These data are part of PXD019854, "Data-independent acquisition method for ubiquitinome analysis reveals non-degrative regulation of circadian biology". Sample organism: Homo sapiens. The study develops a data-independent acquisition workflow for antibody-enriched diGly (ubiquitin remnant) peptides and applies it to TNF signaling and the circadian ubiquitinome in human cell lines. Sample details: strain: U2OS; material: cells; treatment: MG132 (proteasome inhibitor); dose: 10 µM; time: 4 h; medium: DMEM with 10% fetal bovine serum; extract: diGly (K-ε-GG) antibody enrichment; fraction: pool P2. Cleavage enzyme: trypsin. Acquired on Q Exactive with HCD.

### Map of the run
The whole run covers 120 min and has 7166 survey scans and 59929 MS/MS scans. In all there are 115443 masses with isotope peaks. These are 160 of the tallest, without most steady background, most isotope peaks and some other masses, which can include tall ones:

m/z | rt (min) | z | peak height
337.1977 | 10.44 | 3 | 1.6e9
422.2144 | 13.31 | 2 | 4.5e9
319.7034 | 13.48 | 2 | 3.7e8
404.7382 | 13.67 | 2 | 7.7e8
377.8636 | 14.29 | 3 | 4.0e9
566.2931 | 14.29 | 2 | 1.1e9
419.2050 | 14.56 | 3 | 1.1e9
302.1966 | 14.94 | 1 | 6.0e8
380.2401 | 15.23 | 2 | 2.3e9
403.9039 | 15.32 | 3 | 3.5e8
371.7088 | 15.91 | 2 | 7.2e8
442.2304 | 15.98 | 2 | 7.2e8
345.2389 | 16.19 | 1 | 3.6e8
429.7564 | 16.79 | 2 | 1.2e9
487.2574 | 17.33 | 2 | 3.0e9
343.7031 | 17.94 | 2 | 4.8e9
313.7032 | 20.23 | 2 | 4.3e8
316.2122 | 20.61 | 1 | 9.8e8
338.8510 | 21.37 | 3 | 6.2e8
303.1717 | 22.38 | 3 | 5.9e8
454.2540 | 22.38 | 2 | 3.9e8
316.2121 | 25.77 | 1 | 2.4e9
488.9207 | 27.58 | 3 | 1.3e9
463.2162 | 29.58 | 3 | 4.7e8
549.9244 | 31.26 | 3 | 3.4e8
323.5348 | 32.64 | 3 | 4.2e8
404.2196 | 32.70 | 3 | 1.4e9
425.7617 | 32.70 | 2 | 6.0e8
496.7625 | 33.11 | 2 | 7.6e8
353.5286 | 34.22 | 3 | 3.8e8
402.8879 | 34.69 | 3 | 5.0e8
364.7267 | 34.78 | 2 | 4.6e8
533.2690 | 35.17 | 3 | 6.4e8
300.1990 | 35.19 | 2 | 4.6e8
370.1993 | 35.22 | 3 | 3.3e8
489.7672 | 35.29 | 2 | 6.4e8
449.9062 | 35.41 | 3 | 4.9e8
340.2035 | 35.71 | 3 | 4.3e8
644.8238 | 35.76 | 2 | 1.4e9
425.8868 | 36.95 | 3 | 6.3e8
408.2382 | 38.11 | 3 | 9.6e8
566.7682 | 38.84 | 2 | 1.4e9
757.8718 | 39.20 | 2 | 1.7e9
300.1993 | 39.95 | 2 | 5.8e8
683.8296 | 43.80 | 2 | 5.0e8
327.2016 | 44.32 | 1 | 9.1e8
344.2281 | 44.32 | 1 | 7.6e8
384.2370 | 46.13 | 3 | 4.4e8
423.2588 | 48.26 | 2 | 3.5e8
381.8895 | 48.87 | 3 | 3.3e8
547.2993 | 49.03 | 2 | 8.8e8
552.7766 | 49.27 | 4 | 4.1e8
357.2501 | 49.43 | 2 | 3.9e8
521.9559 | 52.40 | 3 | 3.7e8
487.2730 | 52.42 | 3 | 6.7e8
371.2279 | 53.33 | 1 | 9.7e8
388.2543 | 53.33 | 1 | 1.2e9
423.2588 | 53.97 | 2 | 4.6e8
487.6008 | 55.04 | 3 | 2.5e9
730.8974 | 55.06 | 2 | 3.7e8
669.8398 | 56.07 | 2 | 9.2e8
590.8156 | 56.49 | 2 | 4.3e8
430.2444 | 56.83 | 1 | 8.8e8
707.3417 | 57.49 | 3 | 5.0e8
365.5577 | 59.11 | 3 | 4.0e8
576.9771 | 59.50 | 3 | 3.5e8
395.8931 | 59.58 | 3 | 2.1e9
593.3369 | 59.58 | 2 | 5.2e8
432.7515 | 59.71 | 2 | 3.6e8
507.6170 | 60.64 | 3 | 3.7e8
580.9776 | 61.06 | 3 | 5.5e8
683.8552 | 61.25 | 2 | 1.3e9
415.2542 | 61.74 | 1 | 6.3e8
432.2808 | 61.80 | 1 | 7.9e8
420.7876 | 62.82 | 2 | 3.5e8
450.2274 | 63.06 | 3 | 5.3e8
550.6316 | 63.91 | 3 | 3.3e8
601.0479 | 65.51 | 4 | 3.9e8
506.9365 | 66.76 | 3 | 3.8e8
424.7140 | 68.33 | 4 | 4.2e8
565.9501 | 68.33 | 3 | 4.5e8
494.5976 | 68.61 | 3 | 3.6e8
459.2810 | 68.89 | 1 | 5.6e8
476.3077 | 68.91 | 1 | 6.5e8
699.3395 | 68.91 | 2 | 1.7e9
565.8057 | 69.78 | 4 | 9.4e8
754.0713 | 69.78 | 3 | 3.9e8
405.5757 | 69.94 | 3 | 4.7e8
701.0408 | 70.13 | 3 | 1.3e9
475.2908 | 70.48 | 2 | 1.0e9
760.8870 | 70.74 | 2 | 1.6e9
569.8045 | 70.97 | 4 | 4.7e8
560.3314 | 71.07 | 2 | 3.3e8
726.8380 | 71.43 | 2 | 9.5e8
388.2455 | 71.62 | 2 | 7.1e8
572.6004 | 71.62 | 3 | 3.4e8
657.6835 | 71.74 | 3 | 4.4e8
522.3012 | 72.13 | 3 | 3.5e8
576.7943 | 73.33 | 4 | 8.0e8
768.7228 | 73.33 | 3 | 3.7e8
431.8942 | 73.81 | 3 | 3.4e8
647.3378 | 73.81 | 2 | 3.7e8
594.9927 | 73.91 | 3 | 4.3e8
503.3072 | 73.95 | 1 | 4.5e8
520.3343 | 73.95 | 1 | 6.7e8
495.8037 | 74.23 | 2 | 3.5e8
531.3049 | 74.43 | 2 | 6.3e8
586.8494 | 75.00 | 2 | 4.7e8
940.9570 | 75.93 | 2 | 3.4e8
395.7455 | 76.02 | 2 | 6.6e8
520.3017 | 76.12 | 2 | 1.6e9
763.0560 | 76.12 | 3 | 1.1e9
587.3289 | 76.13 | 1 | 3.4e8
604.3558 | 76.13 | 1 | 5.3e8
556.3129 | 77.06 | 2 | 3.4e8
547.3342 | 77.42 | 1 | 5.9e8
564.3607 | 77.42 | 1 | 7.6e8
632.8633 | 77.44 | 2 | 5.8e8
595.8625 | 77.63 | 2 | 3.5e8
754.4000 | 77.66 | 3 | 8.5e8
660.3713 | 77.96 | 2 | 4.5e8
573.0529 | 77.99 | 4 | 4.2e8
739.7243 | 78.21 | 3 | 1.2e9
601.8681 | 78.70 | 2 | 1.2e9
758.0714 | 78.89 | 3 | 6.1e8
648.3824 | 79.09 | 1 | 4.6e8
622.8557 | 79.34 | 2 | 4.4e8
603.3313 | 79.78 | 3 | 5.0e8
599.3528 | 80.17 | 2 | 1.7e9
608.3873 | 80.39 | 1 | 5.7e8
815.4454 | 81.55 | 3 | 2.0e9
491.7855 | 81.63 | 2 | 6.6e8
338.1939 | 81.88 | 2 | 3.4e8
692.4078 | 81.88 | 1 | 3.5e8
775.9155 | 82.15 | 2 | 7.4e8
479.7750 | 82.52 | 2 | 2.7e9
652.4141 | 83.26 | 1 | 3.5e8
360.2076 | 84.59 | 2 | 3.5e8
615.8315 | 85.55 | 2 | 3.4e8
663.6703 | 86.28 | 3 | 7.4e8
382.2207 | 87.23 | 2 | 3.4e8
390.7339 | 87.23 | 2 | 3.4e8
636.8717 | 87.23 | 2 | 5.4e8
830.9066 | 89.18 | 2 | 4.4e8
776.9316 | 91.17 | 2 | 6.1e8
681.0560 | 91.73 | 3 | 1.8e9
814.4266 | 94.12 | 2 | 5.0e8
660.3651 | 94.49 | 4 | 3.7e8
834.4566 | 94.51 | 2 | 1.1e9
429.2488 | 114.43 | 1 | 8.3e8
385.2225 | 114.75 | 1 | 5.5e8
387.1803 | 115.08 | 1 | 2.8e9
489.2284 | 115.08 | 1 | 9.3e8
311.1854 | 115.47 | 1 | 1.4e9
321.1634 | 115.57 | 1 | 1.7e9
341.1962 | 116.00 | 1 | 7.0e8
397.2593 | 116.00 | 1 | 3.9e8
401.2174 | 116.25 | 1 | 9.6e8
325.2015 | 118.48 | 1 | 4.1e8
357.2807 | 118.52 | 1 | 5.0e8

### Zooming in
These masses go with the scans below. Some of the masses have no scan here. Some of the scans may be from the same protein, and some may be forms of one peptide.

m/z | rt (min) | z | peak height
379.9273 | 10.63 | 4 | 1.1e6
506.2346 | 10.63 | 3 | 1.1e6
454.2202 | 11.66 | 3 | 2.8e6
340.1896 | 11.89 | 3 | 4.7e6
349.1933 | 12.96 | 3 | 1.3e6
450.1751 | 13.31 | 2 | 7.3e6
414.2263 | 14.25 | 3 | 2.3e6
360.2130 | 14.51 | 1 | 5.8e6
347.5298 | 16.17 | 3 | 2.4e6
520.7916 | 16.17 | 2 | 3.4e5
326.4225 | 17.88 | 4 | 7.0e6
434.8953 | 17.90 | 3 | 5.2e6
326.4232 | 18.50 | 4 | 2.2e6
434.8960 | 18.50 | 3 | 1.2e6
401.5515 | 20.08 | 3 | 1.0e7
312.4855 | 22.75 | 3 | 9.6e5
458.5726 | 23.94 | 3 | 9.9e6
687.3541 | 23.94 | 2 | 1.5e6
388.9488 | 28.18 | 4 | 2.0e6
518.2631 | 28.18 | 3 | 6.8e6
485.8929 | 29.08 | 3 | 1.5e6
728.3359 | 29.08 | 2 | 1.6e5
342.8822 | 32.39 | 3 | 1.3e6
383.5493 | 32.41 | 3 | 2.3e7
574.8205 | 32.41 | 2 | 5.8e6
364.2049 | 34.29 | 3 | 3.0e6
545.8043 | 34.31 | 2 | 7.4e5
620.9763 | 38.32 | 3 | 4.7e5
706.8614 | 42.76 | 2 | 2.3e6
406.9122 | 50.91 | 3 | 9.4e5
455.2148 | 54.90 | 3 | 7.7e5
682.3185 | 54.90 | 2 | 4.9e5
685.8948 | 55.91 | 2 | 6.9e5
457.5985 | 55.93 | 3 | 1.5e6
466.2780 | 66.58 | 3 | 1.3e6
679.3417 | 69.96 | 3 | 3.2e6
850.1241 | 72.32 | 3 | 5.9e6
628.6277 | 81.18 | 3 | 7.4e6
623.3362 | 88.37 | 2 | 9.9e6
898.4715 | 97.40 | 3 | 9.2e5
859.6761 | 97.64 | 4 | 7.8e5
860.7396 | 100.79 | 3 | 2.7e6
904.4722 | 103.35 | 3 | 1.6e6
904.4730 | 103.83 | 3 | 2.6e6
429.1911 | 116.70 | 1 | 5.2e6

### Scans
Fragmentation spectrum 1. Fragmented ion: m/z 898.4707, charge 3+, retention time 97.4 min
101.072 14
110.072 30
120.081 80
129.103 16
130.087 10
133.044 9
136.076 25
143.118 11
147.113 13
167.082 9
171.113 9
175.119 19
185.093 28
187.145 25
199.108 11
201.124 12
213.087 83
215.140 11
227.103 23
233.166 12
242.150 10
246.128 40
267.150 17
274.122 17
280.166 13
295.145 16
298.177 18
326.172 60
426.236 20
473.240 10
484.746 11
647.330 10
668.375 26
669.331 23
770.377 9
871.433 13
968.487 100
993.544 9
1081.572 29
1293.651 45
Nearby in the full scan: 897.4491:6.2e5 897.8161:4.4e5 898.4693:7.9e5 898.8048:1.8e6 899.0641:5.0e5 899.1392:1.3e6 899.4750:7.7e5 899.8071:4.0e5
Labelled peaks: 175.119 (y1); 669.331 (y5); 871.433 (y7); 968.487 (y8); 484.746 (y8++); 1081.572 (y9); 1293.651 (y11); 647.330 (y11++); 185.093 (b2); 298.177 (b3); 426.236 (b4); 668.375 (b5); 993.544 (b8); 167.082 (b2-H2O); 280.166 (b3-H2O); 171.113 (internal PT-CO); 199.108 (internal PT); 201.124 (internal SI); 213.087 (internal PD); 227.103 (internal PE); 242.150 (internal IQ); 267.150 (internal FF-CO); 295.145 (internal FF); 326.172 (internal PEV); 473.240 (internal PEVF); 101.072 (Q immonium); 120.081 (F immonium); 136.076 (Y immonium)
Sequence: PSIQK(gg)PEVFFLPDLPTTPYFSR (very strong)
Protein: Aspartate beta-hydroxylase domain-containing protein 2 (ASPHD2, Q6ICH7)

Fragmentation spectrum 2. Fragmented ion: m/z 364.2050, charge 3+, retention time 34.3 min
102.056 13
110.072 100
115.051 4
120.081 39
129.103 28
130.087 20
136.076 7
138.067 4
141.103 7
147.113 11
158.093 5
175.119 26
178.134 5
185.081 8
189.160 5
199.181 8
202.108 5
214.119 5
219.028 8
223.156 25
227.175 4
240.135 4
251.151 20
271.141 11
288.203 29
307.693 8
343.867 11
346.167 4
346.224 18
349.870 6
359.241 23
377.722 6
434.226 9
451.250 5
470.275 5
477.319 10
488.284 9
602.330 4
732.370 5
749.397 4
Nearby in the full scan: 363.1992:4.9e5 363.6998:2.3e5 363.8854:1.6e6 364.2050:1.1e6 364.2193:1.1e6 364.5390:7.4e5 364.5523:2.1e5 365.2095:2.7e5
Labelled peaks: 175.119 (y1); 288.203 (y2); 359.241 (y3); 488.284 (y4); 602.330 (y5); 749.397 (y6); 732.370 (b5); 158.093 (y1-NH3); 470.275 (y4-H2O); 102.056 (E immonium); 120.081 (F immonium)
Sequence: VK(gg)FNEALR (very strong)
Protein: Phosphatidylinositol 4,5-bisphosphate 3-kinase catalytic subunit delta isoform (PIK3CD, O00329)

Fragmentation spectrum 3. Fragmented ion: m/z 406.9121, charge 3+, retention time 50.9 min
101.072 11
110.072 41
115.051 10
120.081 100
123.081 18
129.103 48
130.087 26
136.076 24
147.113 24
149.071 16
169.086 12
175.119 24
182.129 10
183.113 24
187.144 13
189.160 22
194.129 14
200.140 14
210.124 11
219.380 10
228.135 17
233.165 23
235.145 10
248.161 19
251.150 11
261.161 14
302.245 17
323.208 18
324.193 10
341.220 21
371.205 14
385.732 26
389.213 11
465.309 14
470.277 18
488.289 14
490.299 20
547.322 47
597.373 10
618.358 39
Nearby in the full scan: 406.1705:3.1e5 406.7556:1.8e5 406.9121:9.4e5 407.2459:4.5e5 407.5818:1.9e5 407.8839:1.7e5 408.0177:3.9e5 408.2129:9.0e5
Labelled peaks: 147.113 (y1); 248.161 (y2); 490.299 (y3); 547.322 (y4); 618.358 (y5); 228.135 (b2); 341.220 (b3); 488.289 (b4); 129.103 (y1-H2O); 130.087 (y1-NH3); 210.124 (b2-H2O); 323.208 (b3-H2O); 324.193 (b3-NH3); 470.277 (b4-H2O); 101.072 (a1); 200.140 (a2); 233.165 (internal LF-CO); 261.161 (internal LF); 371.205 (internal AGK(gg)); 120.081 (F immonium)
Sequence: QVLFLAGK(gg)TK (very strong)
Protein: E3 ubiquitin-protein ligase UBR2 (UBR2, Q8IWV8)

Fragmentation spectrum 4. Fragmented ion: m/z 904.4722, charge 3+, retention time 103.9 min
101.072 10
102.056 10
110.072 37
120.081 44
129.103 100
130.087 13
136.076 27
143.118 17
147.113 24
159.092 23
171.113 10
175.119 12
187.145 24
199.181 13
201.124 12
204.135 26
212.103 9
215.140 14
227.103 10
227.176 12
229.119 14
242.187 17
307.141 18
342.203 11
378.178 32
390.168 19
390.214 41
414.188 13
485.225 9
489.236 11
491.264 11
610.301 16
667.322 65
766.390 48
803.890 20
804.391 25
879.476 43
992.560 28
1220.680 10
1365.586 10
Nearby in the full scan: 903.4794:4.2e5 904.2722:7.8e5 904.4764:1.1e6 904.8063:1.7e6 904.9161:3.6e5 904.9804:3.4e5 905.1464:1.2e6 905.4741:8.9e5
Labelled peaks: 147.113 (y1); 204.135 (y2); 390.214 (y3); 610.301 (y5); 667.322 (y6); 766.390 (y7); 879.476 (y8); 992.560 (y9); 1220.680 (y11); 242.187 (b2); 803.890 (b14++); 129.103 (y1-H2O); 130.087 (y1-NH3); 143.118 (internal GL-CO); 171.113 (internal GL); 199.181 (internal IL-CO); 201.124 (internal LD-CO); 227.103 (internal PE); 227.176 (internal IL); 229.119 (internal LD); 342.203 (internal LDI); 390.168 (internal PEY); 489.236 (internal PEYV); 102.056 (E immonium); 136.076 (Y immonium); 159.092 (W immonium); 804.391 (b14++ isotope)
Sequence: IKPEYVSGLM(ox)DELDILIVGGYWGK (strong)
Protein: DNA ligase 4 (LIG4, P49917)

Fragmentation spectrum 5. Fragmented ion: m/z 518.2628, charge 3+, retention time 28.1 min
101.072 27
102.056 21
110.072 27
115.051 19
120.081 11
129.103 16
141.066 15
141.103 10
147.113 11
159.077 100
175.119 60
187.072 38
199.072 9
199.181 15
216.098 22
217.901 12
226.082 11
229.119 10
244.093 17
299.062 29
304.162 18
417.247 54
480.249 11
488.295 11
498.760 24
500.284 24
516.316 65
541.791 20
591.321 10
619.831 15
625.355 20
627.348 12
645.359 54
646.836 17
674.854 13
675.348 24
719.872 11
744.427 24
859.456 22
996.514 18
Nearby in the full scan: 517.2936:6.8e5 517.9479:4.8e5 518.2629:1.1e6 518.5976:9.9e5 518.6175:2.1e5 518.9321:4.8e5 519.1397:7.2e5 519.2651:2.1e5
Labelled peaks: 175.119 (y1); 304.162 (y2); 417.247 (y3); 516.316 (y4); 645.359 (y5); 744.427 (y6); 859.456 (y7); 996.514 (y8); 498.760 (y8++); 619.831 (y9++); 187.072 (b2); 627.348 (y5-H2O); 674.854 (y10-H2O++); 675.348 (y10-NH3++); 159.077 (a2); 229.119 (internal VE); 101.072 (Q immonium); 102.056 (E immonium); 110.072 (H immonium)
Sequence: DAQK(gg)HDVEVLER (very strong)
Protein: Aspartate beta-hydroxylase domain-containing protein 2 (ASPHD2, Q6ICH7)

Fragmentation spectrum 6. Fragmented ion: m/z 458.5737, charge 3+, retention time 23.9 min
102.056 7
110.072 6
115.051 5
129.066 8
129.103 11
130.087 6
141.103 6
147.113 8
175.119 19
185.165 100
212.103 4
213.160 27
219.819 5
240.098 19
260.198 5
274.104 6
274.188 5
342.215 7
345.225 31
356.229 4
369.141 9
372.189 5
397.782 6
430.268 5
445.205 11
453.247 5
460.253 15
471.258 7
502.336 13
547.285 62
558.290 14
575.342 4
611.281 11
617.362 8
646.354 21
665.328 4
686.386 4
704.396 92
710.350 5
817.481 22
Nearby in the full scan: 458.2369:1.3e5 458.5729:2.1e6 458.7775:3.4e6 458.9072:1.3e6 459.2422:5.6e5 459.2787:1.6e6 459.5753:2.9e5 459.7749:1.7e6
Labelled peaks: 175.119 (y1); 274.188 (y2); 345.225 (y3); 460.253 (y4); 547.285 (y5); 646.354 (y6); 240.098 (b2-H2O); 369.141 (b3-H2O); 611.281 (b4-H2O); 710.350 (b5-H2O); 102.056 (a1); 274.104 (internal SDA); 453.247 (internal EK(gg)V-H2O); 471.258 (internal EK(gg)V)
Sequence: EQEK(gg)VVSDAVR (very strong)
Protein: Protein shortage in chiasmata 1 ortholog (SHOC1, Q5VXU9)

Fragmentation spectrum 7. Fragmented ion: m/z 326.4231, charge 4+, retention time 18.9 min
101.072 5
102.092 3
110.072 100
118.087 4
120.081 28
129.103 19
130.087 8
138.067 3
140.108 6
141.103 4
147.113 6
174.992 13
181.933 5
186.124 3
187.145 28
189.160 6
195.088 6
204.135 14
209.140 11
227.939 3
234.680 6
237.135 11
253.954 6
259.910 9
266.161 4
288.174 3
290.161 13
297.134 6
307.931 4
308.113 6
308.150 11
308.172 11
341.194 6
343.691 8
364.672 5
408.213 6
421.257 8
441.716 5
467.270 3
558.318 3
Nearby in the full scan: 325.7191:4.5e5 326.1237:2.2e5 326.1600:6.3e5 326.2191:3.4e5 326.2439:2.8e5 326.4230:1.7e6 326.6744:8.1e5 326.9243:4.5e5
Labelled peaks: 147.113 (y1); 204.135 (y2); 341.194 (y3); 441.716 (y7++); 237.135 (b2); 308.172 (b3); 421.257 (b4); 558.318 (b5); 343.691 (b6++); 408.213 (b7++); 129.103 (y1-H2O); 130.087 (y1-NH3); 186.124 (y2-H2O); 364.672 (y6-NH3++); 290.161 (b3-H2O); 209.140 (a2); 195.088 (internal HG); 101.072 (Q immonium); 110.072 (H immonium); 120.081 (F immonium)
Sequence: HVALHQEFHGK (very strong)
Protein: Protein FMC1 homolog (FMC1, Q96HJ9)

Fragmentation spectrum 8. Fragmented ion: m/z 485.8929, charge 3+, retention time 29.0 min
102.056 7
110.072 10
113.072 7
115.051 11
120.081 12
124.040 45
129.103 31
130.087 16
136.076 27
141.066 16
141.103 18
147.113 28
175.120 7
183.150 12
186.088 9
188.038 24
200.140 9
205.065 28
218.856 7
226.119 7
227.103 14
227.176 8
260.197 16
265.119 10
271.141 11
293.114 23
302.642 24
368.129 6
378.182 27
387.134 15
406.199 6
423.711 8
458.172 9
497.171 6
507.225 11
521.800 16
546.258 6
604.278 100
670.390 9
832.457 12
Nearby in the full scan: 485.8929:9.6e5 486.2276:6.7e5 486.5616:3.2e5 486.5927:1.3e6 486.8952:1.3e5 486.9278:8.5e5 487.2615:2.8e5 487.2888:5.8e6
Labelled peaks: 147.113 (y1); 378.182 (y3); 507.225 (y4); 604.278 (y5); 302.642 (y5++); 423.711 (y6++); 205.065 (b2); 368.129 (b3); 497.171 (b4); 129.103 (y1-H2O); 130.087 (y1-NH3); 200.140 (y2-H2O); 141.066 (b2-CH4SO); 546.258 (b5-CH4SO); 227.103 (internal PE); 265.119 (internal YE-CO); 293.114 (internal YE); 387.134 (internal PEC(cam)); 406.199 (internal YEL); 458.172 (internal PEC(cam)A); 102.056 (E immonium); 136.076 (Y immonium)
Sequence: GM(ox)YELK(gg)PEC(cam)AK (very strong)
Protein: E3 ubiquitin-protein ligase UBR2 (UBR2, Q8IWV8)

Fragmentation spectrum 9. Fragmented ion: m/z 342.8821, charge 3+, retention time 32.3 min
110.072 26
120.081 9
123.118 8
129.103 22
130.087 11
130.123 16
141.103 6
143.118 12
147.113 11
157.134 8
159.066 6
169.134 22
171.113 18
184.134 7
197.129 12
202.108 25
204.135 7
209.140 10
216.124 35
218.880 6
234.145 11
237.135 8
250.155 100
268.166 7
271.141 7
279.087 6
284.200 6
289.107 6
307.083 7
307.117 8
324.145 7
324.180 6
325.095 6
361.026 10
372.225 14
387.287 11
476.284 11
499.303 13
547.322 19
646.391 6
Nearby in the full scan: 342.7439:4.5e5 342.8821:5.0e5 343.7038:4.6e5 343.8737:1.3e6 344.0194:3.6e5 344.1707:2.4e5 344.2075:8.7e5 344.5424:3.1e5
Labelled peaks: 147.113 (y1); 234.145 (y2); 476.284 (y3); 547.322 (y4); 646.391 (y5); 372.225 (y6++); 171.113 (b2); 284.200 (b3); 129.103 (y1-H2O); 130.087 (y1-NH3); 143.118 (a2); 268.166 (internal PVA)
Sequence: VALPVAK(gg)SK (very strong)
Protein: SCAN domain-containing protein 3 (SCAND3, Q6R2W3)

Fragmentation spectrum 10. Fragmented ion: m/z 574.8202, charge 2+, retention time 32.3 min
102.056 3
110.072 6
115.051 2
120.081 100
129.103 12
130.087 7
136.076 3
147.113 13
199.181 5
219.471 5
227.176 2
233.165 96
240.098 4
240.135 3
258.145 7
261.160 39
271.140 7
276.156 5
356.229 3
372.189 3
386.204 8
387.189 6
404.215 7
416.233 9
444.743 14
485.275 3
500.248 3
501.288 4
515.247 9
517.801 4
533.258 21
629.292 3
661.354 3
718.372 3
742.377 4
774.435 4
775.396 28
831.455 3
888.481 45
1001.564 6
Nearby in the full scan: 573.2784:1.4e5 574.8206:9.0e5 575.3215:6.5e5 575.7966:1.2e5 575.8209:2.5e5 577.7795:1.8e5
Labelled peaks: 147.113 (y1); 276.156 (y2); 404.215 (y3); 533.258 (y4); 775.396 (y5); 888.481 (y6); 444.743 (y6++); 1001.564 (y7); 501.288 (y7++); 261.160 (b2); 129.103 (y1-H2O); 130.087 (y1-NH3); 258.145 (y2-H2O); 386.204 (y3-H2O); 387.189 (y3-NH3); 515.247 (y4-H2O); 233.165 (a2); 199.181 (internal LL-CO); 227.176 (internal LL); 356.229 (internal LK(gg)); 372.189 (internal K(gg)E); 485.275 (internal LK(gg)E); 500.248 (internal K(gg)EQ); 629.292 (internal K(gg)EQE); 102.056 (E immonium); 120.081 (F immonium)
Sequence: FLLK(gg)EQEK (very strong)
Protein: Protein shortage in chiasmata 1 ortholog (SHOC1, Q5VXU9)

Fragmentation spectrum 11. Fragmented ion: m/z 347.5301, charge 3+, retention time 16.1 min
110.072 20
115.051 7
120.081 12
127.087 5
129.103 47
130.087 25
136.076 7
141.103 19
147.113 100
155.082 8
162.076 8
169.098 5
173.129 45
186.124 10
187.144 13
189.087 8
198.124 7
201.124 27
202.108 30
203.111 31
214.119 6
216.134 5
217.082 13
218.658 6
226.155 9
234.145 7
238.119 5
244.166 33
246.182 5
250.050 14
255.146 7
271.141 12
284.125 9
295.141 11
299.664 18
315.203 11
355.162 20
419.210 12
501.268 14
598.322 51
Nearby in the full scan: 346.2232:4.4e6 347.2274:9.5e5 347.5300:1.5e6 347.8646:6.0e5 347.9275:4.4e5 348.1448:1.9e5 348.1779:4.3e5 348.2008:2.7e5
Labelled peaks: 147.113 (y1); 244.166 (y2); 315.203 (y3); 501.268 (y5); 598.322 (y6); 299.664 (y6++); 201.124 (b2); 129.103 (y1-H2O); 130.087 (y1-NH3); 226.155 (y2-H2O); 173.129 (a2); 127.087 (internal PG-CO); 141.103 (internal AP-CO); 155.082 (internal PG); 169.098 (internal AP); 284.125 (internal PGE); 355.162 (internal PGEA)
Sequence: ISK(gg)PGEAPK (very strong)
Protein: E3 ubiquitin-protein ligase UBR2 (UBR2, Q8IWV8)

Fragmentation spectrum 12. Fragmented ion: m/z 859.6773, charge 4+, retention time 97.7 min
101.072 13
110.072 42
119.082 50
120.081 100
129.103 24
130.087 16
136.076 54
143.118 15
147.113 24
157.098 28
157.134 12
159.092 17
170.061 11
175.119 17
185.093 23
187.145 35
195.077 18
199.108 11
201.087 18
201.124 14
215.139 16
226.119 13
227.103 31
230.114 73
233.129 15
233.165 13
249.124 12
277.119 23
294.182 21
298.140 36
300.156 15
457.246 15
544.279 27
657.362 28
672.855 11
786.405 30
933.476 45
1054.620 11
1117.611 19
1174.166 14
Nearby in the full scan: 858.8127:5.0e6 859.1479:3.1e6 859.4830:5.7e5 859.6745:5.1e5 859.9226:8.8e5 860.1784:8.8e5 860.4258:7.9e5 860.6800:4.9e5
Labelled peaks: 147.113 (y1); 294.182 (y2); 457.246 (y3); 544.279 (y4); 657.362 (y5); 786.405 (y6); 933.476 (y7); 185.093 (b2); 129.103 (y1-H2O); 130.087 (y1-NH3); 157.098 (a2); 199.108 (internal PE-CO); 201.087 (internal EA); 201.124 (internal IS); 227.103 (internal PE); 249.124 (internal FE-CO); 277.119 (internal FE); 298.140 (internal PEA); 110.072 (H immonium); 120.081 (F immonium); 136.076 (Y immonium)
Sequence: SPSTGLYDNLEK(gg)YHLPYPEAIFEISYFK (strong)
Protein: NAD-dependent protein deacetylase sirtuin-2 (SIRT2, Q8IXJ6)

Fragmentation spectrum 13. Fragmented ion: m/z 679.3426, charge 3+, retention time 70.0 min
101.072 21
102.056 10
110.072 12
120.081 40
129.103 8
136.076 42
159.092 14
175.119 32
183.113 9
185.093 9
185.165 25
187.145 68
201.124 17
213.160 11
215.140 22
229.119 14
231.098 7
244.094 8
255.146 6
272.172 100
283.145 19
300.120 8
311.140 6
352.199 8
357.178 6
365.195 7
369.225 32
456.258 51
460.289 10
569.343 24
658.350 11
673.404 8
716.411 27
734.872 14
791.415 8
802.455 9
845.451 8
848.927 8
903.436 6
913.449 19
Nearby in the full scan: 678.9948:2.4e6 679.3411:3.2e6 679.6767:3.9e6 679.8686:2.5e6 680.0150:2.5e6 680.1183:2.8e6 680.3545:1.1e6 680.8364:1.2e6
Labelled peaks: 175.119 (y1); 272.172 (y2); 369.225 (y3); 456.258 (y4); 569.343 (y5); 716.411 (y6); 845.451 (y7); 229.119 (b2); 357.178 (b3); 255.146 (y2-NH3); 352.199 (y3-NH3); 201.124 (a2); 185.093 (internal SP); 231.098 (internal ET); 244.094 (internal DQ); 101.072 (Q immonium); 102.056 (E immonium); 120.081 (F immonium)
Sequence: IDQSK(gg)FQETEFLSPPR (very strong)
Protein: Lamina-associated polypeptide 2, isoform alpha (TMPO, P42166)

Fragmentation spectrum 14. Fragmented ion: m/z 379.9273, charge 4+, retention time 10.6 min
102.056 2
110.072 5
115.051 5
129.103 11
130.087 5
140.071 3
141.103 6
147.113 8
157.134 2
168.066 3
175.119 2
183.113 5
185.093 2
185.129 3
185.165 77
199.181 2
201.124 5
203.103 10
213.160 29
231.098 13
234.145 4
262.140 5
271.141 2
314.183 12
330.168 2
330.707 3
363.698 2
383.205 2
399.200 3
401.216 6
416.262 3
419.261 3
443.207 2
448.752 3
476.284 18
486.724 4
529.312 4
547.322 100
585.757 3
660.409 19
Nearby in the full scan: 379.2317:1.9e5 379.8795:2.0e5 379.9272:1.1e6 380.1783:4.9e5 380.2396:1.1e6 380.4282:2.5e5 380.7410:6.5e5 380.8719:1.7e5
Labelled peaks: 147.113 (y1); 262.140 (y2); 399.200 (y3); 443.207 (y6++); 486.724 (y7++); 231.098 (b2); 330.168 (b3); 129.103 (y1-H2O); 130.087 (y1-NH3); 585.757 (y9-NH3++); 203.103 (a2); 102.056 (E immonium); 110.072 (H immonium)
Sequence: TEVTNSDEK(gg)HDK (strong)
Protein: Protein shortage in chiasmata 1 ortholog (SHOC1, Q5VXU9)

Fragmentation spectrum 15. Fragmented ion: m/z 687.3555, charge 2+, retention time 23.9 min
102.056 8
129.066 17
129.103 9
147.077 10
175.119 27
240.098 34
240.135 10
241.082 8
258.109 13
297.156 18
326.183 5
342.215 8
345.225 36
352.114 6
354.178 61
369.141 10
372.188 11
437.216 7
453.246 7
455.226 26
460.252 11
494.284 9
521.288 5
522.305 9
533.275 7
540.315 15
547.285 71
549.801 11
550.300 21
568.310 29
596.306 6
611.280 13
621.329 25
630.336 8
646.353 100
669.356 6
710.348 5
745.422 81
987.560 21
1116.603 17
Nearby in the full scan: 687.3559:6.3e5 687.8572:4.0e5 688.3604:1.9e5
Same neutral mass as scan 6, at another charge and at about the same time. The peaks in common include that scan's y1, y3, y4, y5 and y6.
Labelled peaks: 175.119 (y1); 345.225 (y3); 460.252 (y4); 547.285 (y5); 646.353 (y6); 745.422 (y7); 987.560 (y8); 494.284 (y8++); 1116.603 (y9); 258.109 (b2); 549.801 (y9-H2O++); 240.098 (b2-H2O); 241.082 (b2-NH3); 369.141 (b3-H2O); 611.280 (b4-H2O); 710.348 (b5-H2O); 102.056 (a1); 342.215 (internal K(gg)V); 354.178 (internal EK(gg)-H2O); 372.188 (internal EK(gg))
Sequence: EQEK(gg)VVSDAVR (very strong)
Protein: Protein shortage in chiasmata 1 ortholog (SHOC1, Q5VXU9)

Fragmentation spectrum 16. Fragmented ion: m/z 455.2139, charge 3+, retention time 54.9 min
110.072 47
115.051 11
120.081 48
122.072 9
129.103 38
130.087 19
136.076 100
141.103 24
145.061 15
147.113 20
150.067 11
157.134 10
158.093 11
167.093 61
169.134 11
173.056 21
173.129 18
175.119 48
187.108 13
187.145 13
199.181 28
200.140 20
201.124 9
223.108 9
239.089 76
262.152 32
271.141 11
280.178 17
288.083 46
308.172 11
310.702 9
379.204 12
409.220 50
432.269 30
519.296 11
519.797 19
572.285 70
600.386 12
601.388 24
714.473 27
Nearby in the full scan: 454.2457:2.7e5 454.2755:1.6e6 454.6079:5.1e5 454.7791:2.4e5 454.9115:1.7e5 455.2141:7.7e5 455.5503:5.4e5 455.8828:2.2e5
Labelled peaks: 175.119 (y1); 262.152 (y2); 409.220 (y3); 572.285 (y4); 173.056 (b2); 288.083 (b3); 158.093 (y1-NH3); 145.061 (a2); 120.081 (F immonium); 136.076 (Y immonium)
Sequence: DGDVYK(gg)YFSR (very strong)
Protein: DNA ligase 4 (LIG4, P49917)

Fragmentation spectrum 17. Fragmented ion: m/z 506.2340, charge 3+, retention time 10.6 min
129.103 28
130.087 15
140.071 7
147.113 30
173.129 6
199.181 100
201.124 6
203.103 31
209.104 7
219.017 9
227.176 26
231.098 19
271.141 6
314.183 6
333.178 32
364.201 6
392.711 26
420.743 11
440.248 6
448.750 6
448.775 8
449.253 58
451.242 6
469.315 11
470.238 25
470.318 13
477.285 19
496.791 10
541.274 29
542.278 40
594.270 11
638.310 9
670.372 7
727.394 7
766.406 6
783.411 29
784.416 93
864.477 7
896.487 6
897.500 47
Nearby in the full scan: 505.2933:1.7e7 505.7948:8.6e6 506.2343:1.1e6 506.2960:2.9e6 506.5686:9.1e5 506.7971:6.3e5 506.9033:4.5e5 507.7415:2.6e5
Labelled peaks: 147.113 (y1); 594.270 (y9++); 231.098 (b2); 129.103 (y1-H2O); 130.087 (y1-NH3); 203.103 (a2)
Sequence: TEVTNSDEK(gg)HDK (strong)
Protein: Protein shortage in chiasmata 1 ortholog (SHOC1, Q5VXU9)

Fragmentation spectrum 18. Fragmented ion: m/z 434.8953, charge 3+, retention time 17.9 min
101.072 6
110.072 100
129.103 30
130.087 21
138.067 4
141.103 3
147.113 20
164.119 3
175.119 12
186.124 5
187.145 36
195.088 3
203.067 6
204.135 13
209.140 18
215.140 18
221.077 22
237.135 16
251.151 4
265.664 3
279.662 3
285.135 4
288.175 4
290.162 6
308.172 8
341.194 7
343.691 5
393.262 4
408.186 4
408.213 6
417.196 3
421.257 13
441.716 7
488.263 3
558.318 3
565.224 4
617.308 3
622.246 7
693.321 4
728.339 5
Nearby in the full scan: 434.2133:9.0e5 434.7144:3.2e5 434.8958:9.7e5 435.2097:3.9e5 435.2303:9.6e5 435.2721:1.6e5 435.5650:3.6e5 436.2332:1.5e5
Same neutral mass as scan 7, in a different charge state. The peaks in common include that scan's b4, b5, b6++, b7++, y1, y2, y3 and y7++.
Labelled peaks: 147.113 (y1); 204.135 (y2); 341.194 (y3); 488.263 (y4); 617.308 (y5); 441.716 (y7++); 237.135 (b2); 308.172 (b3); 421.257 (b4); 558.318 (b5); 279.662 (b5++); 343.691 (b6++); 408.213 (b7++); 129.103 (y1-H2O); 130.087 (y1-NH3); 186.124 (y2-H2O); 728.339 (y6-NH3); 290.162 (b3-H2O); 209.140 (a2); 393.262 (a4); 195.088 (internal HG); 251.151 (internal LH); 285.135 (internal FH); 101.072 (Q immonium); 110.072 (H immonium)
Sequence: HVALHQEFHGK (very strong)
Protein: Protein FMC1 homolog (FMC1, Q96HJ9)

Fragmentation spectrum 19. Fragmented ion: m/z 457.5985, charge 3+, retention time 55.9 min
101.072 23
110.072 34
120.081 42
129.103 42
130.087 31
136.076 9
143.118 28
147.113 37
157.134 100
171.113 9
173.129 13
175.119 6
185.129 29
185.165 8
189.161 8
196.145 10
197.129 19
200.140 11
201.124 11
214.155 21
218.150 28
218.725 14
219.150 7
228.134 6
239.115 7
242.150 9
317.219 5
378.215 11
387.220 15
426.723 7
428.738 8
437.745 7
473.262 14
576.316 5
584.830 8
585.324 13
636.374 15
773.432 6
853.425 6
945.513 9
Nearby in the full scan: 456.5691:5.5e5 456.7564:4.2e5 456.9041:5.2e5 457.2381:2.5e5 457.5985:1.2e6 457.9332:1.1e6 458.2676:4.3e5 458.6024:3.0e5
Labelled peaks: 147.113 (y1); 218.150 (y2); 317.219 (y3); 636.374 (y6); 773.432 (y7); 387.220 (y7++); 437.745 (y8++); 945.513 (y9); 473.262 (y9++); 185.129 (b2); 129.103 (y1-H2O); 130.087 (y1-NH3); 200.140 (y2-H2O); 201.124 (y2-NH3); 378.215 (y7-H2O++); 428.738 (y8-H2O++); 584.830 (y11-H2O++); 585.324 (y11-NH3++); 157.134 (a2); 143.118 (internal VA-CO); 171.113 (internal VA); 214.155 (internal LQ-CO); 239.115 (internal TH); 242.150 (internal LQ); 101.072 (Q immonium); 110.072 (H immonium); 120.081 (F immonium)
Sequence: ALQIATHTAFVAK (very strong)
Protein: Lamina-associated polypeptide 2, isoform alpha (TMPO, P42166)

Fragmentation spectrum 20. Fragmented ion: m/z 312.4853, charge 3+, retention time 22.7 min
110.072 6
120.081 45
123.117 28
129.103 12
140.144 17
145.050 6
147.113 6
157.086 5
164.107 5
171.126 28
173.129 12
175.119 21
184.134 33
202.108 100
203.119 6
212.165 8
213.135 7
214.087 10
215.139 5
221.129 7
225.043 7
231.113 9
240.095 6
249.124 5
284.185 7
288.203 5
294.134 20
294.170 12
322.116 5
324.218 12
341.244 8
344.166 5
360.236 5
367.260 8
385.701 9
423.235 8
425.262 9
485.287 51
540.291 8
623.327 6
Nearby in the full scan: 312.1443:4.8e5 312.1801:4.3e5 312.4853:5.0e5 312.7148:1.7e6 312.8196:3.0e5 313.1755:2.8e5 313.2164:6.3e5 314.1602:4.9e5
Labelled peaks: 175.119 (y1); 288.203 (y2); 425.262 (y3); 213.135 (y3++); 540.291 (y4); 344.166 (y5++); 249.124 (b2); 623.327 (y5-CH4SO); 231.113 (b2-H2O); 221.129 (a2); 110.072 (H immonium); 120.081 (F immonium)
Sequence: TFM(ox)DHLR (very strong)
Protein: E3 ubiquitin-protein ligase UBR2 (UBR2, Q8IWV8)

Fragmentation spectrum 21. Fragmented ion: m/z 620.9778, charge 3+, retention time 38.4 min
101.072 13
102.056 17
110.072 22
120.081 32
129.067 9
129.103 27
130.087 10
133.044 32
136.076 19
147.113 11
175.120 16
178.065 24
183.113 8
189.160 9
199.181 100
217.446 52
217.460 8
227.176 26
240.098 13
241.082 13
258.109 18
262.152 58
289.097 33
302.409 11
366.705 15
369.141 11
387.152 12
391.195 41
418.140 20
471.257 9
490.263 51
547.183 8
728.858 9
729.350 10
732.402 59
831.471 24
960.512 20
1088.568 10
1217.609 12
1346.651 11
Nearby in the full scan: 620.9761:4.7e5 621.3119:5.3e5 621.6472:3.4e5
Labelled peaks: 175.120 (y1); 262.152 (y2); 391.195 (y3); 490.263 (y4); 732.402 (y5); 366.705 (y5++); 831.471 (y6); 960.512 (y7); 1088.568 (y8); 1217.609 (y9); 1346.651 (y10); 227.176 (b2); 728.858 (y11-H2O++); 729.350 (y11-NH3++); 199.181 (a2); 240.098 (internal QE-H2O); 258.109 (internal QE); 289.097 (internal C(cam)Q); 369.141 (internal QEE-H2O); 387.152 (internal QEE); 418.140 (internal C(cam)QE); 471.257 (internal EVK(gg)); 547.183 (internal C(cam)QEE); 101.072 (Q immonium); 102.056 (E immonium); 133.044 (C(cam) immonium)
Sequence: ILC(cam)QEEQEVK(gg)VESR (very strong)
Protein: E3 ubiquitin-protein ligase UBR2 (UBR2, Q8IWV8)

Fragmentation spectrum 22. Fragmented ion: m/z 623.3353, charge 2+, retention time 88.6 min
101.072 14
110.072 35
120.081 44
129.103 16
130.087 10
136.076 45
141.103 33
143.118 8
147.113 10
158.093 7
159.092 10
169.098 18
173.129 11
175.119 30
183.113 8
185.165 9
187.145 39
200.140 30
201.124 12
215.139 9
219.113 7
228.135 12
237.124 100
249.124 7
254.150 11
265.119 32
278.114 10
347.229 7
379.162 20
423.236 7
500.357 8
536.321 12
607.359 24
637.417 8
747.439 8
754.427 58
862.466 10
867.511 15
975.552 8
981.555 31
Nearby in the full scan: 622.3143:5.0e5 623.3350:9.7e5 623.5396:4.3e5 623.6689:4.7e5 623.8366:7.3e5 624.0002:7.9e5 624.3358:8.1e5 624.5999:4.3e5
Labelled peaks: 175.119 (y1); 423.236 (y3); 536.321 (y4); 607.359 (y5); 754.427 (y6); 867.511 (y7); 981.555 (y8); 265.119 (b2); 379.162 (b3); 158.093 (y1-NH3); 237.124 (a2); 187.145 (internal IT-CO); 200.140 (internal NI-CO); 215.139 (internal IT); 219.113 (internal FA); 228.135 (internal NI); 249.124 (internal TF); 278.114 (internal YN); 120.081 (F immonium); 136.076 (Y immonium)
Sequence: TYNIFAITFR (very strong)
Protein: E3 ubiquitin-protein ligase UBR2 (UBR2, Q8IWV8)

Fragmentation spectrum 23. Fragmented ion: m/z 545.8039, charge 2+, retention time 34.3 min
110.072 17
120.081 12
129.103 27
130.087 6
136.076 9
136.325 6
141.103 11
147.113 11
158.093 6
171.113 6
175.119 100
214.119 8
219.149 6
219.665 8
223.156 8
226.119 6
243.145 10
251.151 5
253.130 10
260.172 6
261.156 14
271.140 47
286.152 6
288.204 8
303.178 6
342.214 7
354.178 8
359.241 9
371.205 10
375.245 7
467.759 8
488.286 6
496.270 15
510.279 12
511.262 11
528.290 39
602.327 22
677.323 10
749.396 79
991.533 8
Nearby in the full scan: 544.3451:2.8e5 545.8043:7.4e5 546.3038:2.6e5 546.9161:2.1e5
Same neutral mass as scan 2, in a different charge state and at about the same time. Recurring here: scan 2's y1, y2, y3, y4, y5 and y6.
Labelled peaks: 175.119 (y1); 288.204 (y2); 359.241 (y3); 488.286 (y4); 602.327 (y5); 749.396 (y6); 991.533 (y7); 496.270 (y7++); 342.214 (b2); 158.093 (y1-NH3); 120.081 (F immonium)
Sequence: VK(gg)FNEALR (very strong)
Protein: Phosphatidylinositol 4,5-bisphosphate 3-kinase catalytic subunit delta isoform (PIK3CD, O00329)

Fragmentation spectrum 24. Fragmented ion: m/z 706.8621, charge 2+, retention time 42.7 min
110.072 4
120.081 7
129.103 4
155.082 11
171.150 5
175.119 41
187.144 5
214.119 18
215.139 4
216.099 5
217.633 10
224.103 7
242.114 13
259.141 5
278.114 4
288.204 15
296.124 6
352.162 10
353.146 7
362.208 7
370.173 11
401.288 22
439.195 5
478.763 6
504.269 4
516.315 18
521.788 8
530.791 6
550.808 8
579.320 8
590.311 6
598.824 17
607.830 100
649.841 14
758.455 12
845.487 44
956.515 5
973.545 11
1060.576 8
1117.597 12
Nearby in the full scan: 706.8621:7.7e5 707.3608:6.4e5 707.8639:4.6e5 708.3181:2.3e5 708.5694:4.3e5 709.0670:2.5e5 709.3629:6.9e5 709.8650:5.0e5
Labelled peaks: 175.119 (y1); 288.204 (y2); 401.288 (y3); 516.315 (y4); 758.455 (y5); 845.487 (y6); 973.545 (y7); 1060.576 (y8); 530.791 (y8++); 1117.597 (y9); 607.830 (y10++); 296.124 (b3); 353.146 (b4); 956.515 (y7-NH3); 478.763 (y7-NH3++); 521.788 (y8-H2O++); 598.824 (y10-H2O++); 278.114 (b3-H2O); 155.082 (internal PG); 216.099 (internal SQ); 224.103 (internal SPG-H2O); 242.114 (internal SPG); 370.173 (internal PGSQ)
Sequence: (pyro)-QSPGSQSK(gg)DLLR (very strong)
Protein: G2/M phase-specific E3 ubiquitin-protein ligase (G2E3, Q7L622)

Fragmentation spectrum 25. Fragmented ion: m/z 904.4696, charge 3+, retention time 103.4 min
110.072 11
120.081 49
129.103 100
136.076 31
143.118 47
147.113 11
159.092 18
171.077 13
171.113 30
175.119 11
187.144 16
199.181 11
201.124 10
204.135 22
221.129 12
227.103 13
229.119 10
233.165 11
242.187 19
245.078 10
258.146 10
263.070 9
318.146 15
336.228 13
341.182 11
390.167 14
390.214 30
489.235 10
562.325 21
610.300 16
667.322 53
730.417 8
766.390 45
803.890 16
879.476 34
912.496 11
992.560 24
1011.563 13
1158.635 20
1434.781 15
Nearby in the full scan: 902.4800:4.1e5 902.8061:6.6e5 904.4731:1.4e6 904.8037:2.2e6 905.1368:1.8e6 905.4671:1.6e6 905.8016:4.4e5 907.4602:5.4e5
Same precursor as scan 4. The peaks in common include scan 4's y1, y2, y3, y5, y6, y7, y8 and y9.
Labelled peaks: 147.113 (y1); 204.135 (y2); 390.214 (y3); 610.300 (y5); 667.322 (y6); 766.390 (y7); 879.476 (y8); 992.560 (y9); 242.187 (b2); 730.417 (b6); 803.890 (b14++); 129.103 (y1-H2O); 258.146 (internal SGL); 390.167 (internal PEY); 489.235 (internal PEYV); 136.076 (Y immonium); 159.092 (W immonium)
Sequence: IKPEYVSGLM(ox)DELDILIVGGYWGK (strong)
Protein: DNA ligase 4 (LIG4, P49917)

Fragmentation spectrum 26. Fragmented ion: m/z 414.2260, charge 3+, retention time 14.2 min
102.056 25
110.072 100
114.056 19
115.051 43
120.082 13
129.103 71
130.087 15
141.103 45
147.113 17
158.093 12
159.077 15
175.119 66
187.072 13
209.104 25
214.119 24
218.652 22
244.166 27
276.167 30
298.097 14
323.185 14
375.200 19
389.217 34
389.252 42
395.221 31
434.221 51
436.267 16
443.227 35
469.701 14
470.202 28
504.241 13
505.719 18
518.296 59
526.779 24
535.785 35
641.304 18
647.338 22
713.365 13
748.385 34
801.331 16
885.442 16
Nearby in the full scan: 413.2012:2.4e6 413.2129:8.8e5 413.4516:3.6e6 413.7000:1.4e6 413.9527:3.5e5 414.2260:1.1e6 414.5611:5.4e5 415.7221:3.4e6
Labelled peaks: 175.119 (y1); 276.167 (y2); 389.252 (y3); 518.296 (y4); 647.338 (y5); 748.385 (y6); 885.442 (y7); 443.227 (y7++); 158.093 (y1-NH3); 434.221 (y7-H2O++); 102.056 (E immonium); 110.072 (H immonium)
Sequence: LK(gg)HTEEITR (very strong)
Protein: Dynein regulatory complex subunit 4 (GAS8, O95995)

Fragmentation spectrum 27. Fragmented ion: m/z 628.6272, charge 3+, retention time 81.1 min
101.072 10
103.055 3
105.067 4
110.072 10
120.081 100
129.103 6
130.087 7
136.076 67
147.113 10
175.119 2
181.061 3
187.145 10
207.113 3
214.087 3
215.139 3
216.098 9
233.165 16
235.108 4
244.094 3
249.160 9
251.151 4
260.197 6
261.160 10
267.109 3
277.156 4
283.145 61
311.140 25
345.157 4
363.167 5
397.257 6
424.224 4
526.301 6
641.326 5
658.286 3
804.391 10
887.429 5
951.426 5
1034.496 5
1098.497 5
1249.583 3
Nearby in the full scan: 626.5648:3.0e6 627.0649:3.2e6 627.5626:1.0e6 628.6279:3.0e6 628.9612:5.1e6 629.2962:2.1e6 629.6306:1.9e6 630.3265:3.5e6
Labelled peaks: 147.113 (y1); 260.197 (y2); 397.257 (y3); 526.301 (y4); 641.326 (y5); 804.391 (y6); 951.426 (y7); 1098.497 (y8); 311.140 (b2); 424.224 (b3); 129.103 (y1-H2O); 130.087 (y1-NH3); 887.429 (y7-CH4SO); 1034.496 (y8-CH4SO); 1249.583 (y10-CH4SO); 283.145 (a2); 207.113 (internal FS-CO); 216.098 (internal SQ); 233.165 (internal IF-CO); 235.108 (internal FS); 249.160 (internal YI-CO); 251.151 (internal HI); 261.160 (internal IF); 267.109 (internal EH); 277.156 (internal YI); 345.157 (internal FSQ-H2O); 363.167 (internal FSQ); 101.072 (Q immonium); 110.072 (H immonium); 120.081 (F immonium); 136.076 (Y immonium)
Sequence: FYIFSQFM(ox)YDEHIK (very strong)
Protein: WASH complex subunit 4 (WASHC4, Q2M389)

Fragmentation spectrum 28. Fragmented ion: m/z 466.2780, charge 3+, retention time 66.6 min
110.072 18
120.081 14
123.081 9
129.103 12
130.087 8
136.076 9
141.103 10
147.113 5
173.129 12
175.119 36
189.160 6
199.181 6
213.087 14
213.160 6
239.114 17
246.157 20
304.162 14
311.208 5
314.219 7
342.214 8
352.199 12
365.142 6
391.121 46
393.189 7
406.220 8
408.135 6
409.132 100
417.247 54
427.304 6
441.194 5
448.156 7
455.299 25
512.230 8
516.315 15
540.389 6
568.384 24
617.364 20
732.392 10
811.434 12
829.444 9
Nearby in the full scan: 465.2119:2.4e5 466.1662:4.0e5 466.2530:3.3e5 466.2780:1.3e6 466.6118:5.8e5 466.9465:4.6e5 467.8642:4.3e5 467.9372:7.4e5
Labelled peaks: 175.119 (y1); 304.162 (y2); 417.247 (y3); 516.315 (y4); 617.364 (y5); 732.392 (y6); 829.444 (y7); 342.214 (b2); 455.299 (b3); 568.384 (b4); 811.434 (y7-H2O); 406.220 (y7-H2O++); 314.219 (a2); 427.304 (a3); 540.389 (a4)
Sequence: K(gg)VILPDTVLER (very strong)
Protein: Protein shortage in chiasmata 1 ortholog (SHOC1, Q5VXU9)

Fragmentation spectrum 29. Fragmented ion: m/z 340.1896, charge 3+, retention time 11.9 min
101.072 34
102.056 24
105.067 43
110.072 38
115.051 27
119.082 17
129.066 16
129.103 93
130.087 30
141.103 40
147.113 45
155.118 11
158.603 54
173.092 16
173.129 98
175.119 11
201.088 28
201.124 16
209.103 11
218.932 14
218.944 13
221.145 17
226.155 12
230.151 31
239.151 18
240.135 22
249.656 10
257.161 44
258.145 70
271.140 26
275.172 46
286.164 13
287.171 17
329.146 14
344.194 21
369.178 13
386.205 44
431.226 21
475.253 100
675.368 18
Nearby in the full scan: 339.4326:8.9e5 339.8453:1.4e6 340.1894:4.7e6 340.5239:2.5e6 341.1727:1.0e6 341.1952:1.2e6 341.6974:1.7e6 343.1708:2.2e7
Labelled peaks: 147.113 (y1); 275.172 (y2); 475.253 (y4); 675.368 (y6); 344.194 (b2); 431.226 (b3); 129.103 (y1-H2O); 130.087 (y1-NH3); 257.161 (y2-H2O); 258.145 (y2-NH3); 386.205 (y3-H2O); 329.146 (internal AEQ); 101.072 (Q immonium); 102.056 (E immonium)
Sequence: TK(gg)SIAEQK (very strong)
Protein: Short-chain dehydrogenase/reductase family 42E member 1 (SDR42E1, Q8WUS8)

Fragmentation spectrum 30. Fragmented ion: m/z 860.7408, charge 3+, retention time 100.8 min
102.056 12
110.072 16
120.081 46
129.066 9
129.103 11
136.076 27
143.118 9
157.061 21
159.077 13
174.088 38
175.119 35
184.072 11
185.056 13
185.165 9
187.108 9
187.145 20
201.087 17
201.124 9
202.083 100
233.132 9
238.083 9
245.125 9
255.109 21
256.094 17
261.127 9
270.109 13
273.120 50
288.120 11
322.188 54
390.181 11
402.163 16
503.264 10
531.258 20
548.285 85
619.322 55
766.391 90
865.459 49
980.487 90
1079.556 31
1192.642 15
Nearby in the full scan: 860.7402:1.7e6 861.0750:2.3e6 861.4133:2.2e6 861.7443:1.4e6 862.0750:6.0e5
Labelled peaks: 175.119 (y1); 322.188 (y2); 548.285 (y4); 619.322 (y5); 766.391 (y6); 865.459 (y7); 980.487 (y8); 1079.556 (y9); 1192.642 (y10); 202.083 (b2); 273.120 (b3); 402.163 (b4); 531.258 (y4-NH3); 184.072 (b2-H2O); 185.056 (b2-NH3); 255.109 (b3-H2O); 256.094 (b3-NH3); 174.088 (a2); 245.125 (a3); 159.077 (internal SA); 201.087 (internal AE); 233.132 (internal M(ox)L-CO); 261.127 (internal M(ox)L); 270.109 (internal SAE-H2O); 288.120 (internal SAE); 390.181 (internal K(gg)M(ox)); 503.264 (internal K(gg)M(ox)L); 102.056 (E immonium); 120.081 (F immonium); 136.076 (Y immonium)
Sequence: NSAEGTEYFK(gg)M(ox)LVDVFAPEFR (very strong)
Protein: WASH complex subunit 4 (WASHC4, Q2M389)

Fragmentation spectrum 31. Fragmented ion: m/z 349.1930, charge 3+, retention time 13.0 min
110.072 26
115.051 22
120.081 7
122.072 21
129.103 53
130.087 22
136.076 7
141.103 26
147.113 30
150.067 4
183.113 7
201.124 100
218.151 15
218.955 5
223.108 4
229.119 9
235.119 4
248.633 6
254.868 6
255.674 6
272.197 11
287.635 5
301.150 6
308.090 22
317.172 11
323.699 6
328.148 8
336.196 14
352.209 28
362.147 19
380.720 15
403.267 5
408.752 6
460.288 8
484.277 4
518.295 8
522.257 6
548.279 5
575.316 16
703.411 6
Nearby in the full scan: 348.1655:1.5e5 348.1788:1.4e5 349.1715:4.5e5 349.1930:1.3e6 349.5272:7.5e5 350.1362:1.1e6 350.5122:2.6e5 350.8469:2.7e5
Labelled peaks: 147.113 (y1); 575.316 (y5); 703.411 (y6); 352.209 (y6++); 129.103 (y1-H2O); 130.087 (y1-NH3)
Sequence: NLDKSINNK (strong)
Protein: Polyadenylate-binding protein 3 (PABPC3, Q9H361)

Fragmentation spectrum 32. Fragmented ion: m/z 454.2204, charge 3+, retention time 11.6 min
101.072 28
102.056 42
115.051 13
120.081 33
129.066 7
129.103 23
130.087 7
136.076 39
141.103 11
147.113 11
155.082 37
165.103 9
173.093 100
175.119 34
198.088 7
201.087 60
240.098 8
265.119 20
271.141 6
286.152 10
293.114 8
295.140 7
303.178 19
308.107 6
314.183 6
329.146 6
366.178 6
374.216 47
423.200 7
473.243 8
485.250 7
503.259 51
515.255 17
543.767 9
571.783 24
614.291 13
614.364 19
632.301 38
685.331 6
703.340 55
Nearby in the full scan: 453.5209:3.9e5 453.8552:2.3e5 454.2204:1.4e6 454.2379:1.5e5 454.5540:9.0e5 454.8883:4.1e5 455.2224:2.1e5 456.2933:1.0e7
Labelled peaks: 175.119 (y1); 303.178 (y2); 374.216 (y3); 503.259 (y4); 632.301 (y5); 703.340 (y6); 473.243 (y7++); 201.087 (b2); 329.146 (b3); 286.152 (y2-NH3); 485.250 (y4-H2O); 614.291 (y5-H2O); 685.331 (y6-H2O); 571.783 (y9-H2O++); 173.093 (a2); 314.183 (internal K(gg)A); 101.072 (Q immonium); 102.056 (E immonium)
Sequence: AEQSK(gg)AEEAQR (very strong)
Protein: E3 ubiquitin-protein ligase UBR2 (UBR2, Q8IWV8)

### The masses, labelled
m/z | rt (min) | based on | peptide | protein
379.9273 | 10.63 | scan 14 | TEVTNSDEK(gg)HDK | SHOC1
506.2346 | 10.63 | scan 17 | TEVTNSDEK(gg)HDK | SHOC1
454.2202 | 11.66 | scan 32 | AEQSK(gg)AEEAQR | UBR2
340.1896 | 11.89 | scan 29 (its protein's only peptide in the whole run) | TK(gg)SIAEQK | SDR42E1 (rests on one peptide)
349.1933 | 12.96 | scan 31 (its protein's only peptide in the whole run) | NLDKSINNK | PABPC3 (rests on one peptide)
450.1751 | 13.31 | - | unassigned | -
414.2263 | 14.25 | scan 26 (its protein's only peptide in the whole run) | LK(gg)HTEEITR | GAS8 (rests on one peptide)
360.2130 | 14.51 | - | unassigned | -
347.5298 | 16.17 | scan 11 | ISK(gg)PGEAPK | UBR2
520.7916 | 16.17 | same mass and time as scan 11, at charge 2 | ISK(gg)PGEAPK | UBR2
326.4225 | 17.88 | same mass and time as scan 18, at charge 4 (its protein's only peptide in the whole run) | HVALHQEFHGK | FMC1 (rests on one peptide)
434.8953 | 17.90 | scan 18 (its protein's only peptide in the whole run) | HVALHQEFHGK | FMC1 (rests on one peptide)
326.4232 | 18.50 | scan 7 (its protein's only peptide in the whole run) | HVALHQEFHGK | FMC1 (rests on one peptide)
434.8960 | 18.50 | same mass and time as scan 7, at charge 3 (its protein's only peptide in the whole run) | HVALHQEFHGK | FMC1 (rests on one peptide)
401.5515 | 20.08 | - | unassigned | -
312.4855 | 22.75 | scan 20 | TFM(ox)DHLR | UBR2
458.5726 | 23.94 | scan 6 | EQEK(gg)VVSDAVR | SHOC1
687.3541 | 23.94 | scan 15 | EQEK(gg)VVSDAVR | SHOC1
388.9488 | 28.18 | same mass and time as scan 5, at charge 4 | DAQK(gg)HDVEVLER | ASPHD2
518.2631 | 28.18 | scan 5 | DAQK(gg)HDVEVLER | ASPHD2
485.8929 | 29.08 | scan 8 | GM(ox)YELK(gg)PEC(cam)AK | UBR2
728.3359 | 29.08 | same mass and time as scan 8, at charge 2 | GM(ox)YELK(gg)PEC(cam)AK | UBR2
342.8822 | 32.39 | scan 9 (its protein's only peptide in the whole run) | VALPVAK(gg)SK | SCAND3 (rests on one peptide)
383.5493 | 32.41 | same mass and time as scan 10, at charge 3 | FLLK(gg)EQEK | SHOC1
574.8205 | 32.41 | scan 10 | FLLK(gg)EQEK | SHOC1
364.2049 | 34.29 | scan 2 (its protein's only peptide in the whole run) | VK(gg)FNEALR | PIK3CD (rests on one peptide)
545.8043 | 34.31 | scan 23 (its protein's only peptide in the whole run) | VK(gg)FNEALR | PIK3CD (rests on one peptide)
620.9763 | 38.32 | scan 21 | ILC(cam)QEEQEVK(gg)VESR | UBR2
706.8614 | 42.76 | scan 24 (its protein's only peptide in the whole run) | (pyro)-QSPGSQSK(gg)DLLR | G2E3 (rests on one peptide)
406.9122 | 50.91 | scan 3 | QVLFLAGK(gg)TK | UBR2
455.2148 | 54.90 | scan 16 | DGDVYK(gg)YFSR | LIG4
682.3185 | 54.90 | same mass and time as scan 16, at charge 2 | DGDVYK(gg)YFSR | LIG4
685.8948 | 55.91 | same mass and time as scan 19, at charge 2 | ALQIATHTAFVAK | TMPO
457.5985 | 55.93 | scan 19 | ALQIATHTAFVAK | TMPO
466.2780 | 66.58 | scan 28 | K(gg)VILPDTVLER | SHOC1
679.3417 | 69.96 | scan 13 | IDQSK(gg)FQETEFLSPPR | TMPO
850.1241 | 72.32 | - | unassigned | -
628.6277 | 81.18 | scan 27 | FYIFSQFM(ox)YDEHIK | WASHC4
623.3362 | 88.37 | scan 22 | TYNIFAITFR | UBR2
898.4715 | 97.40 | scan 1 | PSIQK(gg)PEVFFLPDLPTTPYFSR | ASPHD2
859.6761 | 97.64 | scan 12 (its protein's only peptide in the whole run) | SPSTGLYDNLEK(gg)YHLPYPEAIFEISYFK | SIRT2 (rests on one peptide)
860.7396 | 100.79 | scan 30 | NSAEGTEYFK(gg)M(ox)LVDVFAPEFR | WASHC4
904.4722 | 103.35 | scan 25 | IKPEYVSGLM(ox)DELDILIVGGYWGK | LIG4
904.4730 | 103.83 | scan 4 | IKPEYVSGLM(ox)DELDILIVGGYWGK | LIG4
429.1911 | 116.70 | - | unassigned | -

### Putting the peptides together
- Scans 1 and 5: 2 peptides of Aspartate beta-hydroxylase domain-containing protein 2 (ASPHD2, Q6ICH7). These scans cover residues 160-193 of its 369 residues.
- Scans 3, 8, 11, 20, 21, 22 and 32: 7 peptides of E3 ubiquitin-protein ligase UBR2 (UBR2, Q8IWV8). These scans cover residues 191-200, 444-450, 829-839, 851-861, 956-964, 1109-1122 and 1680-1689 of its 1755 residues.
- Scans 4, 16 and 25: 2 peptides of DNA ligase 4 (LIG4, P49917). These scans cover residues 284-293 and 450-473 of its 911 residues.
- Scans 6, 10, 14, 15, 17 and 28: 4 peptides of Protein shortage in chiasmata 1 ortholog (SHOC1, Q5VXU9). These scans cover residues 538-549, 631-645 and 839-849 of its 1444 residues.
- Scans 13 and 19: 2 peptides of Lamina-associated polypeptide 2, isoform alpha (TMPO, P42166). These scans cover residues 412-427 and 579-591 of its 694 residues.
- Scans 27 and 30: 2 peptides of WASH complex subunit 4 (WASHC4, Q2M389). These scans cover residues 850-863 and 983-1003 of its 1173 residues.